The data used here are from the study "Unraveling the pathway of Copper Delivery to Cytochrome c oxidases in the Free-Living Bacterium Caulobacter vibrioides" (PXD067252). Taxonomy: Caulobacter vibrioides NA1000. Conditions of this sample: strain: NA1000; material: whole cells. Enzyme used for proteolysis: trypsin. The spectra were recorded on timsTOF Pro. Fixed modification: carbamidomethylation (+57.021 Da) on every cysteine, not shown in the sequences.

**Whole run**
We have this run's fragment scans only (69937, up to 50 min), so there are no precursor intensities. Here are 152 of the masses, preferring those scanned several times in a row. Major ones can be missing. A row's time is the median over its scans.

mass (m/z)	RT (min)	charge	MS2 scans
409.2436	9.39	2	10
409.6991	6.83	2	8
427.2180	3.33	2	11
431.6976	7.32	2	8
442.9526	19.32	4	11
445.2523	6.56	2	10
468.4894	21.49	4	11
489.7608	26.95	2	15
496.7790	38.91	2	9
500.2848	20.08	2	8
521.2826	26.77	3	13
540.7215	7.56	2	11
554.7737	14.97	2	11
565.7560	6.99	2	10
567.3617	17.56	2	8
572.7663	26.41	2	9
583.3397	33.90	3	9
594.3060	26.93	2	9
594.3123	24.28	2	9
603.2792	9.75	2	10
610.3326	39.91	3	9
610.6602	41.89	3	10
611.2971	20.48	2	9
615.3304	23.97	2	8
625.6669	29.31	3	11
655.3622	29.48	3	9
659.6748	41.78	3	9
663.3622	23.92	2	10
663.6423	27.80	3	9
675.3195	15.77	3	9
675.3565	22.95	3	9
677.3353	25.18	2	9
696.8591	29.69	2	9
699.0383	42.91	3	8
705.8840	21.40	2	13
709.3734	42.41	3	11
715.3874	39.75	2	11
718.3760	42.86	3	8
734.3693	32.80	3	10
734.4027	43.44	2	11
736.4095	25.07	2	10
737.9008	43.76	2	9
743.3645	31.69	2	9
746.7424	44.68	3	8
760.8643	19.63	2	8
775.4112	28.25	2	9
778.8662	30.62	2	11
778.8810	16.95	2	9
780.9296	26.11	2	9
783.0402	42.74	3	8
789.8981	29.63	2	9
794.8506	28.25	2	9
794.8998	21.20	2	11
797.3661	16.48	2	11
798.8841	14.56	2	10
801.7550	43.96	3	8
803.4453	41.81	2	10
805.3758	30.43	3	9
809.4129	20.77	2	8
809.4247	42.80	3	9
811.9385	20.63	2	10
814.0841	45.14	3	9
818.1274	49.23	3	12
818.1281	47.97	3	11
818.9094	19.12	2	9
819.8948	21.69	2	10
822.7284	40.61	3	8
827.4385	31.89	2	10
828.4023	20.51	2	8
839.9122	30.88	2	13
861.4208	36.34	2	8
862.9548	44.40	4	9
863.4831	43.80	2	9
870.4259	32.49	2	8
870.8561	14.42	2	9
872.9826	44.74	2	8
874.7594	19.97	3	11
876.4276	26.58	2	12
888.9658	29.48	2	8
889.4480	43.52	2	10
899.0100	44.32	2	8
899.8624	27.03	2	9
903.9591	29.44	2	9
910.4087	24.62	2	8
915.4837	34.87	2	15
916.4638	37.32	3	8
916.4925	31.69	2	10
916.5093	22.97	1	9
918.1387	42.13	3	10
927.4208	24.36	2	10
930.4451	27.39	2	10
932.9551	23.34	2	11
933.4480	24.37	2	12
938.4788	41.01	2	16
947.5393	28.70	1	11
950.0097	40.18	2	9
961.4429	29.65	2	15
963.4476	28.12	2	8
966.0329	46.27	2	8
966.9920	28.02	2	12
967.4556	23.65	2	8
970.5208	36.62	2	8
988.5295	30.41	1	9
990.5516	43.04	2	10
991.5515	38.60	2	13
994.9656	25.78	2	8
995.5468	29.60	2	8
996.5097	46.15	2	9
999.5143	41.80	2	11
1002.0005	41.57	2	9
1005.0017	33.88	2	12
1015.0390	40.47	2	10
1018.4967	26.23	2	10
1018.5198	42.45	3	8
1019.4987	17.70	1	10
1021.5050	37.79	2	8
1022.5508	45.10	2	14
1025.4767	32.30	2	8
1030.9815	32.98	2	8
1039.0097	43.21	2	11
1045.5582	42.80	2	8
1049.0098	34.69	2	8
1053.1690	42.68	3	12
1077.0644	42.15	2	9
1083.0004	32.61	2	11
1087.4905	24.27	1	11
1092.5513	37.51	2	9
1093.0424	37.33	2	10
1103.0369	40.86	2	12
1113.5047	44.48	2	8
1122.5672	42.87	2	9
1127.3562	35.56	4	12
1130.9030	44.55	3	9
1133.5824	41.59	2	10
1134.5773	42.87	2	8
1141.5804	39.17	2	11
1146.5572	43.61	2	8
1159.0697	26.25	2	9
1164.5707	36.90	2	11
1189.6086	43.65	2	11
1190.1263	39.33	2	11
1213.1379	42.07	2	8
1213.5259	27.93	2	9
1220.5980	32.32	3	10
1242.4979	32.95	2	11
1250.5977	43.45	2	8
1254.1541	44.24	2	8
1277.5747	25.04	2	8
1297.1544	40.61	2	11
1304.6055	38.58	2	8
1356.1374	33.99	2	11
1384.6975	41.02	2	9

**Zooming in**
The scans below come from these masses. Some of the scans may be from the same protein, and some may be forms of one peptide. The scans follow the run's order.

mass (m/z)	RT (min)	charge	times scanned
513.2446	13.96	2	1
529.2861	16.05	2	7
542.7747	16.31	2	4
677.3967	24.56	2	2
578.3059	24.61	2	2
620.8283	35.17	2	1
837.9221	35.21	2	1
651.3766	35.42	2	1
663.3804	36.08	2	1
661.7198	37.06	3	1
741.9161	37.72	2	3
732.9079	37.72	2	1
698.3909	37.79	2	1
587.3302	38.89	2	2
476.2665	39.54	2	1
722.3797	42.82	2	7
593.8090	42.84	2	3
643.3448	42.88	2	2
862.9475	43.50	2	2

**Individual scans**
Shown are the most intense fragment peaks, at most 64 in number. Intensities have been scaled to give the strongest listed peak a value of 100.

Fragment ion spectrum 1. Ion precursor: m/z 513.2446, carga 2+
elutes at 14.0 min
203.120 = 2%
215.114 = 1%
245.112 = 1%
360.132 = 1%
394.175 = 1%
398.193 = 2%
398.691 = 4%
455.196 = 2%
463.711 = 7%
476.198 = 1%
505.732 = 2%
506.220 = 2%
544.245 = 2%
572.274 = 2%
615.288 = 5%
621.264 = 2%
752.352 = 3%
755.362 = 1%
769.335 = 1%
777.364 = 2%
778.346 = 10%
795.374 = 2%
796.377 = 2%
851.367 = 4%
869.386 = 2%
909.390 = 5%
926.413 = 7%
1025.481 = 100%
Ranking: {"VMYADRDR": "99%"}
From: Glutathione hydrolase proenzyme (CCNA_00565, A0A0H3C5S0)
Explained peaks:
* 1025.481 = parent
* 778.346 = y_6-NH3
* 926.413 = y_7
* 463.711 = y_7^2
* 909.390 = y_7-NH3
* 615.288 = y_5-NH3
* 851.367 = b_7
* 455.196 = y_7-NH3^2
* 398.193 = y_6^2
* 544.245 = y_4-NH3
* 203.120 = a_2
* 795.374 = y_6
* 777.364 = y_6-H2O
* 394.175 = b_3

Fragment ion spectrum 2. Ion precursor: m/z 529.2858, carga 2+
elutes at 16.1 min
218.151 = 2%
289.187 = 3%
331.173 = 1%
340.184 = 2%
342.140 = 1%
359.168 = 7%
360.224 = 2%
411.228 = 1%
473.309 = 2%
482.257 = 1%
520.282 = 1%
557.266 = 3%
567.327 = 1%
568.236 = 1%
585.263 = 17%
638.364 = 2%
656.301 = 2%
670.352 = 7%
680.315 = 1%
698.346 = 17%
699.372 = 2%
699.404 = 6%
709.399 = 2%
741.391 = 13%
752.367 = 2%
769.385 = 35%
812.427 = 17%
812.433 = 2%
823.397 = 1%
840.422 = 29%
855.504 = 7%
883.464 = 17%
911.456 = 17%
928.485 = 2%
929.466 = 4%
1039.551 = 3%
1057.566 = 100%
Ranking: {"SDRPELAAAK": "99%"}
From: Electron transfer flavoprotein subunit alpha (CCNA_00763, A0A0H3C7R1)
Explained peaks:
* 1057.566 = parent
* 769.385 = b_7
* 840.422 = b_8
* 698.346 = b_6
* 911.456 = b_9
* 585.263 = b_5
* 812.427 = a_8
* 883.464 = a_9
* 741.391 = a_7
* 359.168 = b_3
* 670.352 = a_6
* 855.504 = y_8
* 699.404 = y_7
* 289.187 = y_3
* 557.266 = a_5
* 218.151 = y_2
* 340.184 = PEL internal
* 360.224 = y_4
* 473.309 = y_5
* 823.397 = b_8-NH3
* 342.140 = b_3-NH3
* 331.173 = a_3
* 520.282 = parent-H2O^2
* 568.236 = b_5-NH3
* 482.257 = PELAA internal

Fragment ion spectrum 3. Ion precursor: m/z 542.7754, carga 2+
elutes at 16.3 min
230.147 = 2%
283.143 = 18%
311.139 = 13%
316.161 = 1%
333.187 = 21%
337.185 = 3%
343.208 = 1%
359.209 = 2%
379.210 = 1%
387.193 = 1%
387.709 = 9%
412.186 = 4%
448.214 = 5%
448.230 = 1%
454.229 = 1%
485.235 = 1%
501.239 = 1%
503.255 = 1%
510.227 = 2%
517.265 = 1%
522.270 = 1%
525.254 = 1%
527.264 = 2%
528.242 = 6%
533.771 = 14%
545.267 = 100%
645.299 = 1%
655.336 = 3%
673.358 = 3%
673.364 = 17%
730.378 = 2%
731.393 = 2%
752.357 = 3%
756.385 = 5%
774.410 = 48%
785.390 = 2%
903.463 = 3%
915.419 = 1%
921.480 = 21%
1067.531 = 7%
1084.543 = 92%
Ranking: {"YFTKPDGTR": "99%"}
From: Glutathione hydrolase proenzyme (CCNA_00565, A0A0H3C5S0)
Explained peaks:
* 545.267 = y_5
* 1084.543 = parent
* 774.410 = y_7
* 921.480 = y_8
* 333.187 = y_3
* 283.143 = a_2
* 673.364 = y_6
* 533.771 = parent-H2O^2
* 311.139 = b_2
* 387.709 = y_7^2
* 528.242 = y_5-NH3
* 448.214 = y_4
* 412.186 = b_3
* 752.357 = b_6
* 903.463 = y_8-H2O
* 337.185 = y_6^2
* 522.270 = b_4-H2O
* 316.161 = y_3-NH3

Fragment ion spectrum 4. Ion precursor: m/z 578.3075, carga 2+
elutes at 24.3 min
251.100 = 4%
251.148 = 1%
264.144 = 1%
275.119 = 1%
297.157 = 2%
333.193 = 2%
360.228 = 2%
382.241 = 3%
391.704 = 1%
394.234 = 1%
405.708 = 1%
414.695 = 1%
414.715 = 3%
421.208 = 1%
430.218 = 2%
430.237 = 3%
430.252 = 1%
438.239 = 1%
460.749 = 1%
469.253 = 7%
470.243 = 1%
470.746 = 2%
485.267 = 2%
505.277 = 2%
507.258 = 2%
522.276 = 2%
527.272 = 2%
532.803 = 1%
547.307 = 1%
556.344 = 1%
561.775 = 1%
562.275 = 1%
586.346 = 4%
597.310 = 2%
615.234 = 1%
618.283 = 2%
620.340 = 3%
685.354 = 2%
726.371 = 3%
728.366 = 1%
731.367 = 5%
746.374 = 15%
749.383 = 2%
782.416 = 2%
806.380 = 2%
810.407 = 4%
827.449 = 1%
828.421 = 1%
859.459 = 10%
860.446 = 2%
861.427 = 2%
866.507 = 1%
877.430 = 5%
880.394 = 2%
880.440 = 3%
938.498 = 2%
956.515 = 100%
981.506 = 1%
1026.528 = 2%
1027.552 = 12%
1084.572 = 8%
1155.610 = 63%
Ranking: {"AGAPLCRPWK": "99%"}
From: Glutathione hydrolase proenzyme (CCNA_00565, A0A0H3C5S0)
Explained peaks:
* 956.515 = y_7
* 1155.610 = parent
* 746.374 = y_5
* 1027.552 = y_8
* 859.459 = y_6
* 1084.572 = y_9
* 810.407 = PLCRPW internal
* 586.346 = y_4
* 430.237 = y_6^2
* 726.371 = b_7
* 297.157 = b_4
* 333.193 = y_2
* 470.243 = y_7-NH3^2

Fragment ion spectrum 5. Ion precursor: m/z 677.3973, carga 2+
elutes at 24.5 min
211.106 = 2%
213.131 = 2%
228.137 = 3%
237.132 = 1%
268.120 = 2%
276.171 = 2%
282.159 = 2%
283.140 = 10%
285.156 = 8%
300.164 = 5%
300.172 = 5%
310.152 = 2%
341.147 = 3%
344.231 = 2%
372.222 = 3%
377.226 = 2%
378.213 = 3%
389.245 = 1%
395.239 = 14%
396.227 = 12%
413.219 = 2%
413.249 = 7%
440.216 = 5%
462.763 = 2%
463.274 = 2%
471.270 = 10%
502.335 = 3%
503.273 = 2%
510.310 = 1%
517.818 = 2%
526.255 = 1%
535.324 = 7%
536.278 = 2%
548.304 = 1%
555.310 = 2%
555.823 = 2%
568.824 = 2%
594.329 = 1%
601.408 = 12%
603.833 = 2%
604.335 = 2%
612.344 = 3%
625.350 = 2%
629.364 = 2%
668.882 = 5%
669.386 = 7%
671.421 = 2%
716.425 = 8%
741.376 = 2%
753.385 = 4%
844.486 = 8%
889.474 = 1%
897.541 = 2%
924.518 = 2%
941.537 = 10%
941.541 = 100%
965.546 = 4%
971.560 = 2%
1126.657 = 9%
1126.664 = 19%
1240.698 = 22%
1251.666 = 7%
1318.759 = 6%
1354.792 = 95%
Ranking: {"INGKPQDVIITR": "99%"}
From: Uncharacterized protein (CCNA_00636, A0A0H3C692)
Explained peaks:
* 941.541 = y_8
* 1240.698 = y_11
* 395.239 = b_4-H2O
* 601.408 = y_5
* 396.227 = b_4-NH3
* 471.270 = y_8^2
* 1126.657 = y_10
* 716.425 = y_6
* 844.486 = y_7
* 285.156 = b_3
* 669.386 = parent-NH3^2 M+1
* 413.249 = b_4
* 535.324 = y_9^2
* 668.882 = parent-NH3^2
* 440.216 = PQDV internal
* 300.164 = NGK internal
* 753.385 = b_7
* 965.546 = b_9
* 502.335 = y_4
* 612.344 = y_11-NH3^2
* 372.222 = y_3-NH3
* 228.137 = b_2
* 341.147 = PQD internal
* 555.310 = y_10-NH3^2
* 924.518 = y_8-NH3
* 211.106 = b_2-NH3
* 462.763 = y_8-NH3^2
* 276.171 = y_2
* 389.245 = y_3
* 510.310 = b_5

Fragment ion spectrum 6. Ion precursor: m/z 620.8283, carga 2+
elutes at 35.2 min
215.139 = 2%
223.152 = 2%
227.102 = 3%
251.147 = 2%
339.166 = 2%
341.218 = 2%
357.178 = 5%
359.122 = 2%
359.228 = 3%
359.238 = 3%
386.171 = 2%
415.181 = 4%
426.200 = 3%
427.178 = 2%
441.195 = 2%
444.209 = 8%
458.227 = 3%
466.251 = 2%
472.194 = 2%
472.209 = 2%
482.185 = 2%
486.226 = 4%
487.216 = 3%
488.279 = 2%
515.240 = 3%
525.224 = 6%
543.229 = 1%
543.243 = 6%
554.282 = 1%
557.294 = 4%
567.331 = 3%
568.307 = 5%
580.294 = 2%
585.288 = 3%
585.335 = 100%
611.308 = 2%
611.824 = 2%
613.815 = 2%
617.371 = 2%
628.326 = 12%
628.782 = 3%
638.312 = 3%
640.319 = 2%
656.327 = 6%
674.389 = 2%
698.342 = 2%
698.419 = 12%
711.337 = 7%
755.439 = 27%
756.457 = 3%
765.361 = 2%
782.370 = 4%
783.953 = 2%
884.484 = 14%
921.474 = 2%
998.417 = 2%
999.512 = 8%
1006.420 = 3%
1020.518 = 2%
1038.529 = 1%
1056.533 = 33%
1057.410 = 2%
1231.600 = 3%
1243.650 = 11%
Ranking: {"ALGDEGIPELAR": "99%"}
From: Membrane spanning protein (CCNA_00312, A0A0H3C508)
Explained peaks:
* 585.335 = y_5
* 1056.533 = y_10
* 755.439 = y_7
* 884.484 = y_8
* 698.419 = y_6
* 999.512 = y_9
* 656.327 = b_7
* 543.243 = b_6
* 525.224 = b_6-H2O
* 357.178 = b_4
* 568.307 = y_5-NH3
* 415.181 = LGDE internal
* 486.226 = b_5
* 638.312 = b_7-H2O
* 458.227 = a_5
* 359.238 = y_3
* 227.102 = PE internal
* 567.331 = y_5-H2O
* 611.824 = parent-H2O^2
* 359.122 = GDEG internal
* 339.166 = b_4-H2O
* 488.279 = y_4
* 1038.529 = y_10-H2O

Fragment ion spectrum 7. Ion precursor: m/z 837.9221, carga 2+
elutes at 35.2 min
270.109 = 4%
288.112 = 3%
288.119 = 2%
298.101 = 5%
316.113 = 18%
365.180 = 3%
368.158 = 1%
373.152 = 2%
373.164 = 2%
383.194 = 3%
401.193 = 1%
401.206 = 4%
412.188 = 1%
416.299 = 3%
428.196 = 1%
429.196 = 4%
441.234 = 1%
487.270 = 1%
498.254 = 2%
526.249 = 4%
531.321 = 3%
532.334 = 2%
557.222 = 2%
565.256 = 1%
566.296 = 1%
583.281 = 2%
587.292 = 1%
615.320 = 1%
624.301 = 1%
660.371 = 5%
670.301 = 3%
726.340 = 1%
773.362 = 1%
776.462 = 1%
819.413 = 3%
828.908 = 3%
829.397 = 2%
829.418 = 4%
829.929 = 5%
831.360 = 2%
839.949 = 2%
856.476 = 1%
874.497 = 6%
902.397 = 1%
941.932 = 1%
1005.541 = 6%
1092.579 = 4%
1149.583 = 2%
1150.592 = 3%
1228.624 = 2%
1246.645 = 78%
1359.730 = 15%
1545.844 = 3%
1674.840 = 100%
Ranking: {"EGELPGSMTLEDLKR": "99%"}
From: Glutathione hydrolase proenzyme (CCNA_00565, A0A0H3C5S0)
Explained peaks:
* 1674.840 = parent
* 1246.645 = y_11
* 316.113 = b_3
* 1359.730 = y_12
* 874.497 = y_7
* 1005.541 = y_8
* 660.371 = y_5
* 298.101 = b_3-H2O
* 429.196 = b_4
* 829.418 = parent-NH3^2
* 1092.579 = y_9
* 526.249 = b_5
* 416.299 = y_3
* 670.301 = b_7
* 531.321 = y_4
* 1150.592 = y_10 M+1
* 828.908 = parent-H2O^2
* 288.119 = a_3
* 1228.624 = y_11-H2O
* 1149.583 = y_10
* 498.254 = a_5
* 373.152 = PGSM internal
* 583.281 = b_6
* 902.397 = b_9
* 566.296 = y_10-H2O^2
* 615.320 = y_11-NH3^2
* 856.476 = y_7-H2O
* 565.256 = b_6-H2O

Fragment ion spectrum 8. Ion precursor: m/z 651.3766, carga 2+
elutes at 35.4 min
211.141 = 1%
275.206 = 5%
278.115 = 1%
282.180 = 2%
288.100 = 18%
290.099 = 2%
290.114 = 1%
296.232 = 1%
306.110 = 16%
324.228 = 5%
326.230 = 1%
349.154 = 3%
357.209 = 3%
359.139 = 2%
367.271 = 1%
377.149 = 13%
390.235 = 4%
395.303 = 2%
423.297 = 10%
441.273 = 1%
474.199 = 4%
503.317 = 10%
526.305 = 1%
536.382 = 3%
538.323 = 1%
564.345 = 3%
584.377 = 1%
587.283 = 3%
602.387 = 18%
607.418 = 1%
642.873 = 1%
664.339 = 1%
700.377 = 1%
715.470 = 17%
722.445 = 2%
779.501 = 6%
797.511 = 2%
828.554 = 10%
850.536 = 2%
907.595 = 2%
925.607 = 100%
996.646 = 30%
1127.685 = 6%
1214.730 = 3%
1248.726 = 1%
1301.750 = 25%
Ranking: {"SSMAPLIVLDKK": "99%"}
From: Glutathione hydrolase proenzyme (CCNA_00565, A0A0H3C5S0)
Explained peaks:
* 925.607 = y_8
* 996.646 = y_9
* 1301.750 = parent
* 288.100 = b_3-H2O
* 602.387 = y_5
* 715.470 = y_6
* 306.110 = b_3
* 377.149 = b_4
* 423.297 = PLIV internal
* 503.317 = y_4
* 828.554 = y_7
* 1127.685 = y_10
* 275.206 = y_2
* 324.228 = PLI internal
* 474.199 = b_5
* 390.235 = y_3
* 536.382 = PLIVL internal
* 1214.730 = y_11
* 587.283 = b_6
* 564.345 = y_10^2
* 349.154 = a_4
* 907.595 = y_8-H2O
* 359.139 = b_4-H2O
* 282.180 = APL internal
* 700.377 = b_7
* 441.273 = IVLD internal
* 584.377 = y_5-H2O
* 290.114 = SMA internal
* 278.115 = a_3

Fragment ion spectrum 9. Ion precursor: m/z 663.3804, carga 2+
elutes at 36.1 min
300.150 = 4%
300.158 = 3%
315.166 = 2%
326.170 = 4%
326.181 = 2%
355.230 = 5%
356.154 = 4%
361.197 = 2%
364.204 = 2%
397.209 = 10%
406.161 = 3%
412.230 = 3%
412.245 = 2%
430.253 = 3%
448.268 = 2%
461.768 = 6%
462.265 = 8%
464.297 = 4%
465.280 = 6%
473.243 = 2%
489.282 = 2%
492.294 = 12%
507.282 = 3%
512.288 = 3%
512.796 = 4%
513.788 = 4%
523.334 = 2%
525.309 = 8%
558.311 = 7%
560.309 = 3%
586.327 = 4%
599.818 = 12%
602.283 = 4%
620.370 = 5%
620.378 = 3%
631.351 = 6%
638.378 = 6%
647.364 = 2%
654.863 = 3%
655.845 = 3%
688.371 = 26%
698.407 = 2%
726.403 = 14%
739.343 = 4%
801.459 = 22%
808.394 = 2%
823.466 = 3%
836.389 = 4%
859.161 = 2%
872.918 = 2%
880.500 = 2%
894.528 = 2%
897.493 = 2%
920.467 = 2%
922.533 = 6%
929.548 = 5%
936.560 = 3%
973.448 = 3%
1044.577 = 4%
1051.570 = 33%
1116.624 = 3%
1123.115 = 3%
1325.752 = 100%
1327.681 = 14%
Ranking: {"PLADKLGAAVGASR": "99%"}
From: Electron transfer flavoprotein subunit alpha (CCNA_00763, A0A0H3C7R1)
Explained peaks:
* 1325.752 = parent
* 688.371 = y_8
* 801.459 = y_9
* 397.209 = b_4
* 525.309 = b_5
* 558.311 = y_12^2
* 631.351 = y_7
* 638.378 = b_6
* 465.280 = y_10^2
* 929.548 = y_10
* 513.788 = y_11-H2O^2
* 1044.577 = y_11
* 507.282 = b_5-H2O
* 654.863 = parent-NH3^2
* 620.378 = b_6-H2O
* 560.309 = y_6
* 936.560 = b_10
* 315.166 = ADK internal
* 489.282 = y_5

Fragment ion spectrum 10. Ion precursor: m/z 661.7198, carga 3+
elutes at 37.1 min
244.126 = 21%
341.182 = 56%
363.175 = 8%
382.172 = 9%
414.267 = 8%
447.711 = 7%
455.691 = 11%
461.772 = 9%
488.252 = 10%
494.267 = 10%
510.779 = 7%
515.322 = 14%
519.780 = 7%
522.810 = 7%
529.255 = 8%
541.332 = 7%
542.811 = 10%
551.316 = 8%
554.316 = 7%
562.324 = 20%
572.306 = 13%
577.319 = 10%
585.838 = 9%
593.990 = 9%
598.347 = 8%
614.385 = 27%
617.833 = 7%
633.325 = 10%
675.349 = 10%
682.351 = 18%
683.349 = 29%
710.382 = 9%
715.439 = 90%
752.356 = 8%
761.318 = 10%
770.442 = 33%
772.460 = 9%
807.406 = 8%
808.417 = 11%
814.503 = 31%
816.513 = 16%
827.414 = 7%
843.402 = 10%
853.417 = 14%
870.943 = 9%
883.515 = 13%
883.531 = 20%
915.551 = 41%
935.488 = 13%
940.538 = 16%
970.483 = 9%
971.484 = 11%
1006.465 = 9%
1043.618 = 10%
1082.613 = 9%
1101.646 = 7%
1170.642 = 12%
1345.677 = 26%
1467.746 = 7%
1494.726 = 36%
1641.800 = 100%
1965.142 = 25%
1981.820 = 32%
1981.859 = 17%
Ranking: {"LKADQTLIGQTVTVTGPLK": "99%"}
From: Phosphate transport system permease protein PstA (pstA, A0A0H3C480)
Explained peaks:
* 715.439 = y_7
* 915.551 = y_9
* 770.442 = b_7
* 814.503 = y_8
* 614.385 = y_6
* 883.531 = b_8
* 940.538 = b_9
* 515.322 = y_5
* 1043.618 = y_10
* 1082.613 = y_11-H2O
* 461.772 = b_9-H2O^2
* 414.267 = y_4
* 598.347 = y_12-H2O^2

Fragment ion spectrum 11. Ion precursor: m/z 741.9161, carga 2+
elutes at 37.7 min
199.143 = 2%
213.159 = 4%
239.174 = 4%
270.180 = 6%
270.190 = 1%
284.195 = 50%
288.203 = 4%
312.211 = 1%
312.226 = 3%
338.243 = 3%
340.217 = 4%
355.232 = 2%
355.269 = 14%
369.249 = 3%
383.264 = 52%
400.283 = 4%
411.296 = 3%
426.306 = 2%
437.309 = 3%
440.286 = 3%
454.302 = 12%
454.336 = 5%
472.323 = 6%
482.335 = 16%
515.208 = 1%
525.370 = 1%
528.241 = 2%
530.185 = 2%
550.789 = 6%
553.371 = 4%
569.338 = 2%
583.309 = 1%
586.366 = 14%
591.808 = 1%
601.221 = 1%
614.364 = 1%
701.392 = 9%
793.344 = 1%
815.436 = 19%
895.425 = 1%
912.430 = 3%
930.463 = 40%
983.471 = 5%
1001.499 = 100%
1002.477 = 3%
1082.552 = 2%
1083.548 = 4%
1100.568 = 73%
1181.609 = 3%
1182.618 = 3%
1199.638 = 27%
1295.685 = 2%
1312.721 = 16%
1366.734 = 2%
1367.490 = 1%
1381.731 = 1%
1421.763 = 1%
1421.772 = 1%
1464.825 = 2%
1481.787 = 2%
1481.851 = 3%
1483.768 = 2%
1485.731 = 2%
Ranking: {"AVLVVADNDNALLR": "99%"}
From: Electron transfer flavoprotein subunit alpha (CCNA_00763, A0A0H3C7R1)
Explained peaks:
* 1001.499 = y_9
* 1100.568 = y_10
* 383.264 = b_4
* 284.195 = b_3
* 930.463 = y_8
* 1199.638 = y_11
* 815.436 = y_7
* 482.335 = b_5
* 1312.721 = y_12
* 586.366 = y_5
* 355.269 = a_4
* 701.392 = y_6
* 270.180 = VVA internal
* 472.323 = y_4
* 550.789 = y_10^2
* 454.336 = a_5
* 288.203 = y_2
* 1083.548 = y_10-NH3
* 553.371 = b_6
* 213.159 = VL internal
* 312.226 = VLV internal
* 1182.618 = y_11-NH3
* 411.296 = VLVV internal
* 569.338 = y_5-NH3
* 1082.552 = b_11
* 1295.685 = y_12-NH3
* 199.143 = VV internal
* 270.190 = y_2-H2O
* 591.808 = y_11-NH3^2

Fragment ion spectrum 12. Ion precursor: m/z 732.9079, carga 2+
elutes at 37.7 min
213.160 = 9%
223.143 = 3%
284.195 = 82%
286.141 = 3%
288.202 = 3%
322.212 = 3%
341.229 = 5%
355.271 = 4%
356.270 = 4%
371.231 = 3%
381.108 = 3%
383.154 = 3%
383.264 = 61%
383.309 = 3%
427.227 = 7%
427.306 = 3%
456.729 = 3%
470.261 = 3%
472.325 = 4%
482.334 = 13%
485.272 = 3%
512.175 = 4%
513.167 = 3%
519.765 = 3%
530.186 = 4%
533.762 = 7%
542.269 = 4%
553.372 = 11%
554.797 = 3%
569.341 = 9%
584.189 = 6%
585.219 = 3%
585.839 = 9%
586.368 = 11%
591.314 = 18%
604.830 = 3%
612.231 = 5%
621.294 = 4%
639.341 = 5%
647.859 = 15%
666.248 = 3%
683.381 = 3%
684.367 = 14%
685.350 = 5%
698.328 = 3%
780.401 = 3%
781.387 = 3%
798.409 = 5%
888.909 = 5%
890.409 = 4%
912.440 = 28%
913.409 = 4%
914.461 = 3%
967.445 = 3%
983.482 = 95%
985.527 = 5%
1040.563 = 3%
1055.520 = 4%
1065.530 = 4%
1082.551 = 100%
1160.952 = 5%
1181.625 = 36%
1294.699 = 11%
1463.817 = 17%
Against scan 11, this peptide measures about 18.02 Da lighter. Shared peaks include that scan's b_3, b_4, b_5, b_6, y_2, y_4 and y_5. Shifted by that mass: that scan's y_6 to 683.381, y_8 to 912.440, y_9 to 983.482, y_10 to 1082.551, y_11 to 1181.625.
Ranking: {"AVLVVADND[-18.0106]NALLR": "55%", "AVLVVAD[-18.0106]NDNALLR": "35%"}
Localization is not certain.
From: Electron transfer flavoprotein subunit alpha (CCNA_00763, A0A0H3C7R1)
Explained peaks, assuming the first:
* 1082.551 = y_10
* 983.482 = y_9
* 284.195 = b_3
* 383.264 = b_4
* 1181.625 = y_11
* 912.440 = y_8
* 591.314 = y_11^2
* 647.859 = y_12^2
* 482.334 = b_5
* 553.372 = b_6
* 1294.699 = y_12
* 586.368 = y_5
* 213.160 = VL internal
* 569.341 = y_5-NH3
* 639.341 = y_12-NH3^2
* 1065.530 = y_10-NH3
* 472.325 = y_4
* 355.271 = a_4
* 286.141 = VAD internal
* 683.381 = y_6
* 456.729 = y_8^2
* 780.401 = y_7-NH3
* 288.202 = y_2

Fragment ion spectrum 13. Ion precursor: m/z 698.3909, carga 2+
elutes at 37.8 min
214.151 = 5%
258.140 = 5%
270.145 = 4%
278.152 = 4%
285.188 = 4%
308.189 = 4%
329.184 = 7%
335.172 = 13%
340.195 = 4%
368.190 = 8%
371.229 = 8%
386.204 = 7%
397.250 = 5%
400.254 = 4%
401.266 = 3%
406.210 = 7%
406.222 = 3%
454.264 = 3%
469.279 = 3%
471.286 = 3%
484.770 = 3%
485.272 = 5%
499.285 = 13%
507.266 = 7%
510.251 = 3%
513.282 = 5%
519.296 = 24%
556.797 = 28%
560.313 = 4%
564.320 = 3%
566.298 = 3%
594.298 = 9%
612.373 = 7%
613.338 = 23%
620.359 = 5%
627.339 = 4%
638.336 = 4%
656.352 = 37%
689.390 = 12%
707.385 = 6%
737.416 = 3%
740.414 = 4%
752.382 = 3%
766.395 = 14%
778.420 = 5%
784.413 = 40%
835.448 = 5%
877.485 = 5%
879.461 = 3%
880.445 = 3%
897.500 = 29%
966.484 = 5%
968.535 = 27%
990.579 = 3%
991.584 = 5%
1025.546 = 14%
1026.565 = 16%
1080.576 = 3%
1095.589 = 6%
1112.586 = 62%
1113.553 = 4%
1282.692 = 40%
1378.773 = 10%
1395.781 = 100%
Ranking: {"IGISGAIQHLAGMK": "99%"}
From: Electron transfer flavoprotein subunit alpha (CCNA_00763, A0A0H3C7R1)
Explained peaks:
* 1395.781 = parent
* 1112.586 = y_11
* 1282.692 = y_13
* 784.413 = y_7
* 656.352 = y_6
* 897.500 = y_8
* 556.797 = y_11^2
* 968.535 = y_9
* 519.296 = y_5
* 613.338 = y_12^2
* 1025.546 = y_10
* 499.285 = b_6
* 335.172 = y_3
* 689.390 = parent-H2O^2
* 371.229 = b_4
* 406.210 = y_4
* 612.373 = b_7
* 329.184 = ISGA internal
* 513.282 = y_10^2
* 877.485 = b_9
* 278.152 = y_2
* 484.770 = y_9^2
* 990.579 = b_10

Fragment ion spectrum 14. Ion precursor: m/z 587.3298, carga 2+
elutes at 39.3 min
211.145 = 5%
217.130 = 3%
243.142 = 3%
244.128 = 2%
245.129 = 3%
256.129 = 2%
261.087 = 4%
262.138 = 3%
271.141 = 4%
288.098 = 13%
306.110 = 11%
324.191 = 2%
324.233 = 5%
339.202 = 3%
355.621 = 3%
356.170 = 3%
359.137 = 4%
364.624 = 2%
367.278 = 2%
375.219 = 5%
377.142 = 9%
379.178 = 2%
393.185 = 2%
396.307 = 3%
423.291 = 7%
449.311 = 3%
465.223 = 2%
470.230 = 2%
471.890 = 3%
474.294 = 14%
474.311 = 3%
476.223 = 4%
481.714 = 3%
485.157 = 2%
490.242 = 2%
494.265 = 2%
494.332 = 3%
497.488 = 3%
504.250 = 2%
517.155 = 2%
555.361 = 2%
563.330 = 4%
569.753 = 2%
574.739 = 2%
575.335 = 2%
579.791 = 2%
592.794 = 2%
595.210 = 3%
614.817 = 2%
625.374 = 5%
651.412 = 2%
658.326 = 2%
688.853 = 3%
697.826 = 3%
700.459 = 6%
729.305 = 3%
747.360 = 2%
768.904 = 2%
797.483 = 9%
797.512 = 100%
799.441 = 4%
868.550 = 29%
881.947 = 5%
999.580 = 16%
Against scan 8, the neutral mass is about 128.09 Da lighter. The peaks in common include scan 8's b_3 and b_4. Shifted by that mass: scan 8's y_3 to 262.138 (y_2 here), y_4 to 375.219 (y_3 here), y_5 to 474.294 (y_4 here), y_7 to 700.459 (y_6 here), y_8 to 797.512 (y_7 here).
Ranking: {"SSMAPLIVLDK": "99%"}
From: Glutathione hydrolase proenzyme (CCNA_00565, A0A0H3C5S0)
Explained peaks:
* 797.512 = y_7
* 868.550 = y_8
* 999.580 = y_9
* 474.294 = y_4
* 288.098 = b_3-H2O
* 306.110 = b_3
* 377.142 = b_4
* 700.459 = y_6
* 211.145 = PL internal
* 375.219 = y_3
* 359.137 = b_4-H2O
* 799.441 = b_8
* 262.138 = y_2
* 244.128 = y_2-H2O

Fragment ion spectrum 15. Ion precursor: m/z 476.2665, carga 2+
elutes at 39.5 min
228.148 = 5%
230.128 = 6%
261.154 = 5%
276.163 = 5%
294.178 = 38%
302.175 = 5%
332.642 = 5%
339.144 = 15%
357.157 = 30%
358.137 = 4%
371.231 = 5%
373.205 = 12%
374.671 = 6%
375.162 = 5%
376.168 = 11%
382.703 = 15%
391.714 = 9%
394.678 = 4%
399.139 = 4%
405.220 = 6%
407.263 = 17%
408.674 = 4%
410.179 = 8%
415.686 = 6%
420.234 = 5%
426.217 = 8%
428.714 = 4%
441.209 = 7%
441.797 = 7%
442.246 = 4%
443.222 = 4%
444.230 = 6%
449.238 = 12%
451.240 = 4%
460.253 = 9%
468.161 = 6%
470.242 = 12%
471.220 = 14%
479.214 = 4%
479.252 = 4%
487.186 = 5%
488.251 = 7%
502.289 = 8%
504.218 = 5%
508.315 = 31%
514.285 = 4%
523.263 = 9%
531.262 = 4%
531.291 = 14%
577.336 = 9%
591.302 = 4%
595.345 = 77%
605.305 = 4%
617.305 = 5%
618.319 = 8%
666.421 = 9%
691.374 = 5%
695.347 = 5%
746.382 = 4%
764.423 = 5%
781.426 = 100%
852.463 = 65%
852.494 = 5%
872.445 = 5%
Ranking: {"VAWSTLFK": "99%"}
From: Glutathione hydrolase proenzyme (CCNA_00565, A0A0H3C5S0)
Explained peaks:
* 781.426 = y_6
* 595.345 = y_5
* 852.463 = y_7
* 294.178 = y_2
* 508.315 = y_4
* 407.263 = y_3
* 382.703 = y_6-NH3^2
* 449.238 = STLF internal
* 577.336 = y_5-H2O
* 426.217 = b_4-H2O
* 488.251 = WSTL internal
* 444.230 = b_4

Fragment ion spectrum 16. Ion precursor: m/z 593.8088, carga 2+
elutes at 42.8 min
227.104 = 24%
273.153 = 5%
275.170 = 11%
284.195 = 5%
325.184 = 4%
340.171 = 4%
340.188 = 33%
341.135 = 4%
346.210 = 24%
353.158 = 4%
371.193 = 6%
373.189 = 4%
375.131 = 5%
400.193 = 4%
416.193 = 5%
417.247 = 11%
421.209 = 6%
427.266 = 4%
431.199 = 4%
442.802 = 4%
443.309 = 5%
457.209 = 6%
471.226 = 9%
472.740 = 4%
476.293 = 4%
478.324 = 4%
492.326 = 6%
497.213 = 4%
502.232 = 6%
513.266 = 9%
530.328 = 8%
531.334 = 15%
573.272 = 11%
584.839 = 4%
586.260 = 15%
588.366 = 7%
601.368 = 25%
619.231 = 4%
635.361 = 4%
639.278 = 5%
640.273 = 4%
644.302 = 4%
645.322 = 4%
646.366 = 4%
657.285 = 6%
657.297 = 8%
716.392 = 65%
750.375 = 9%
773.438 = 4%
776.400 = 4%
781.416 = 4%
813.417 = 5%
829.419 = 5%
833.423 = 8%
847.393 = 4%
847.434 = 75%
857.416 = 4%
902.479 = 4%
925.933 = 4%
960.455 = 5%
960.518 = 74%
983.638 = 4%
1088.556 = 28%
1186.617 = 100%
Ranking: {"PELMDALAAAGK": "99%"}
From: Electron transfer flavoprotein subunit alpha (CCNA_00763, A0A0H3C7R1)
Explained peaks:
* 1186.617 = parent
* 847.434 = y_9
* 960.518 = y_10
* 716.392 = y_8
* 340.188 = b_3
* 601.368 = y_7
* 346.210 = y_4
* 227.104 = b_2
* 586.260 = b_5
* 275.170 = y_3
* 417.247 = y_5
* 471.226 = b_4
* 530.328 = y_6
* 657.297 = b_6
* 371.193 = DALA internal
* 639.278 = b_6-H2O
* 829.419 = y_9-H2O
* 431.199 = LMDA internal

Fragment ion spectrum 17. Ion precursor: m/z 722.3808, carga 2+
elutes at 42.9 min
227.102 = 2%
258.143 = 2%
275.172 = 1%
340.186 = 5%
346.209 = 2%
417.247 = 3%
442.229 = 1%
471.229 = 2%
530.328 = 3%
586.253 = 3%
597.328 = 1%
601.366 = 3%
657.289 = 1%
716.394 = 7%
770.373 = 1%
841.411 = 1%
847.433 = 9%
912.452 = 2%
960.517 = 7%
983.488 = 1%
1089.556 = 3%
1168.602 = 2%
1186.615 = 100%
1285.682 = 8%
Compared with scan 16, this peptide measures about 257.14 Da heavier. Recurring here: scan 16's y_3, y_4, y_5, y_6, y_7, y_8, y_9 and y_10. Shifted by that mass: that scan's b_3 to 597.328 (b_6 here).
Ranking: {"SAVPELMDALAAAGK": "99%"}
From: Electron transfer flavoprotein subunit alpha (CCNA_00763, A0A0H3C7R1)
Explained peaks:
* 1186.615 = y_12
* 847.433 = y_9
* 1285.682 = y_13
* 716.394 = y_8
* 960.517 = y_10
* 340.186 = PEL internal
* 601.366 = y_7
* 1089.556 = y_11
* 417.247 = y_5
* 586.253 = PELMD internal
* 530.328 = y_6
* 1168.602 = y_12-H2O
* 227.102 = PE internal
* 346.209 = y_4
* 258.143 = b_3
* 471.229 = PELM internal
* 275.172 = y_3
* 657.289 = PELMDA internal
* 597.328 = b_6

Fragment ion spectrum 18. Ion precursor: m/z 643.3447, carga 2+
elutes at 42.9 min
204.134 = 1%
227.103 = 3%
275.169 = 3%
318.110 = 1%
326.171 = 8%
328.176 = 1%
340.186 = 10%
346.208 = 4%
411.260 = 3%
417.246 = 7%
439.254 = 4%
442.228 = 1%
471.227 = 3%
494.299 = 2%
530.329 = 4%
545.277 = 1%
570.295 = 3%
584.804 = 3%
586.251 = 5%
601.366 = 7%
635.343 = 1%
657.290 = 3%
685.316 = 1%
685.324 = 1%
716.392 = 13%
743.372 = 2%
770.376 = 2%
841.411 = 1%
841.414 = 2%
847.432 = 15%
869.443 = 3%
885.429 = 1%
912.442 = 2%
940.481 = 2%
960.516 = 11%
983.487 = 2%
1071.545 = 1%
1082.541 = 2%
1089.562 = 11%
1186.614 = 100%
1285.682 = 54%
Against scan 16, this peptide measures about 99.07 Da heavier. Recurring here: that scan's y_3, y_4, y_5, y_6, y_7, y_8, y_9 and y_10. Moved by the same mass: that scan's b_2 to 326.171 (b_3 here), b_3 to 439.254 (b_4 here), b_4 to 570.295 (b_5 here), b_5 to 685.324 (b_6 here).
Ranking: {"VPELMDALAAAGK": "99%"}
From: Electron transfer flavoprotein subunit alpha (CCNA_00763, A0A0H3C7R1)
Explained peaks:
* 1186.614 = y_12
* 1285.682 = parent
* 847.432 = y_9
* 716.392 = y_8
* 1089.562 = y_11
* 960.516 = y_10
* 340.186 = PEL internal
* 326.171 = b_3
* 417.246 = y_5
* 601.366 = y_7
* 586.251 = PELMD internal
* 530.329 = y_6
* 346.208 = y_4
* 439.254 = b_4
* 275.169 = y_3
* 411.260 = a_4
* 570.295 = b_5
* 471.227 = PELM internal
* 227.103 = PE internal
* 584.804 = y_12-H2O^2
* 657.290 = PELMDA internal
* 869.443 = b_8
* 940.481 = b_9
* 204.134 = y_2
* 318.110 = MDA internal
* 1071.545 = y_11-H2O
* 685.324 = b_6

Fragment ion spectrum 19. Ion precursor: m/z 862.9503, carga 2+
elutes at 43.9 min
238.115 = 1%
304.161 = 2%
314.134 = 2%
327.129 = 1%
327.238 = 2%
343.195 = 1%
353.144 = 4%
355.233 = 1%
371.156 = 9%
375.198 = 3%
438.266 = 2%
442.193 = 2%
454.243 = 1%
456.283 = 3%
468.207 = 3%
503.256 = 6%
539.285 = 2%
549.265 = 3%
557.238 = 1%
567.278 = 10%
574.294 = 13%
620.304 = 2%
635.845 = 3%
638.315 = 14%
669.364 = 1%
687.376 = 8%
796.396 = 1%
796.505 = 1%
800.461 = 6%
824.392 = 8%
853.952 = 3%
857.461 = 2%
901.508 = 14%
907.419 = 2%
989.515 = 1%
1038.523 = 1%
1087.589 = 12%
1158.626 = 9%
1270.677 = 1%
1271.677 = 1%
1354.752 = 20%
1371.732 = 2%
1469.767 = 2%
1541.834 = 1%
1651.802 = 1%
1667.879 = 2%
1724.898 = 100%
Ranking: {"GPTDPVAWTLLAQAER": "99%"}
From: Glutathione hydrolase proenzyme (CCNA_00565, A0A0H3C5S0)
Explained peaks:
* 1724.898 = parent
* 1354.752 = y_12
* 638.315 = b_7
* 901.508 = y_8
* 574.294 = y_5
* 1087.589 = y_9
* 567.278 = b_6
* 1158.626 = y_10
* 371.156 = b_4
* 687.376 = y_6
* 824.392 = b_8
* 503.256 = y_4
* 800.461 = y_7
* 353.144 = b_4-H2O
* 853.952 = parent-H2O^2
* 468.207 = b_5
* 375.198 = y_3
* 549.265 = b_6-H2O
* 1469.767 = y_13
* 314.134 = PTD internal
* 304.161 = y_2
* 620.304 = b_7-H2O
* 539.285 = a_6
* 1667.879 = y_15
* 796.396 = a_8
* 454.243 = PVAW internal
* 1038.523 = b_10
* 669.364 = y_6-H2O

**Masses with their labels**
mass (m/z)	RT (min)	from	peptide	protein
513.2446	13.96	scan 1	VMYADRDR	Glutathione hydrolase proenzyme (A0A0H3C5S0)
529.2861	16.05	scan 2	SDRPELAAAK	Electron transfer flavoprotein subunit alpha (A0A0H3C7R1)
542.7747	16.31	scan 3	YFTKPDGTR	Glutathione hydrolase proenzyme (A0A0H3C5S0)
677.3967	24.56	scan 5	INGKPQDVIITR	Uncharacterized protein (A0A0H3C692)
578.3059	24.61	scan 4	AGAPLCRPWK	Glutathione hydrolase proenzyme (A0A0H3C5S0)
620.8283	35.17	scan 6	ALGDEGIPELAR	Membrane spanning protein (A0A0H3C508)
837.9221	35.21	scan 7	EGELPGSMTLEDLKR	Glutathione hydrolase proenzyme (A0A0H3C5S0)
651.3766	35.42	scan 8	SSMAPLIVLDKK	Glutathione hydrolase proenzyme (A0A0H3C5S0)
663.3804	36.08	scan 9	PLADKLGAAVGASR	Electron transfer flavoprotein subunit alpha (A0A0H3C7R1)
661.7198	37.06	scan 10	LKADQTLIGQTVTVTGPLK	pstA
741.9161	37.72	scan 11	AVLVVADNDNALLR	Electron transfer flavoprotein subunit alpha (A0A0H3C7R1)
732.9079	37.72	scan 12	AVLVVADND[-18.0106]NALLR (site uncertain)	Electron transfer flavoprotein subunit alpha (A0A0H3C7R1)
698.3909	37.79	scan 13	IGISGAIQHLAGMK	Electron transfer flavoprotein subunit alpha (A0A0H3C7R1)
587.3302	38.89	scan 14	SSMAPLIVLDK	Glutathione hydrolase proenzyme (A0A0H3C5S0)
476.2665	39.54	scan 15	VAWSTLFK	Glutathione hydrolase proenzyme (A0A0H3C5S0)
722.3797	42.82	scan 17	SAVPELMDALAAAGK	Electron transfer flavoprotein subunit alpha (A0A0H3C7R1)
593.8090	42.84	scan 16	PELMDALAAAGK	Electron transfer flavoprotein subunit alpha (A0A0H3C7R1)
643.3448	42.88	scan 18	VPELMDALAAAGK	Electron transfer flavoprotein subunit alpha (A0A0H3C7R1)
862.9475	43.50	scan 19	GPTDPVAWTLLAQAER	Glutathione hydrolase proenzyme (A0A0H3C5S0)

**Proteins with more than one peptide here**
- Scans 1, 3, 4, 7, 8, 14, 15 and 19: 8 peptides of Glutathione hydrolase proenzyme (CCNA_00565, A0A0H3C5S0). These scans cover residues 163-170, 206-214, 256-270, 275-284, 316-339 and 462-473 of its 580 residues.
- Scans 2, 9, 11, 12, 13, 16, 17 and 18: 7 peptides of Electron transfer flavoprotein subunit alpha (CCNA_00763, A0A0H3C7R1). These scans cover residues 2-15, 184-193, 214-227, 256-269 and 299-313 of its 313 residues.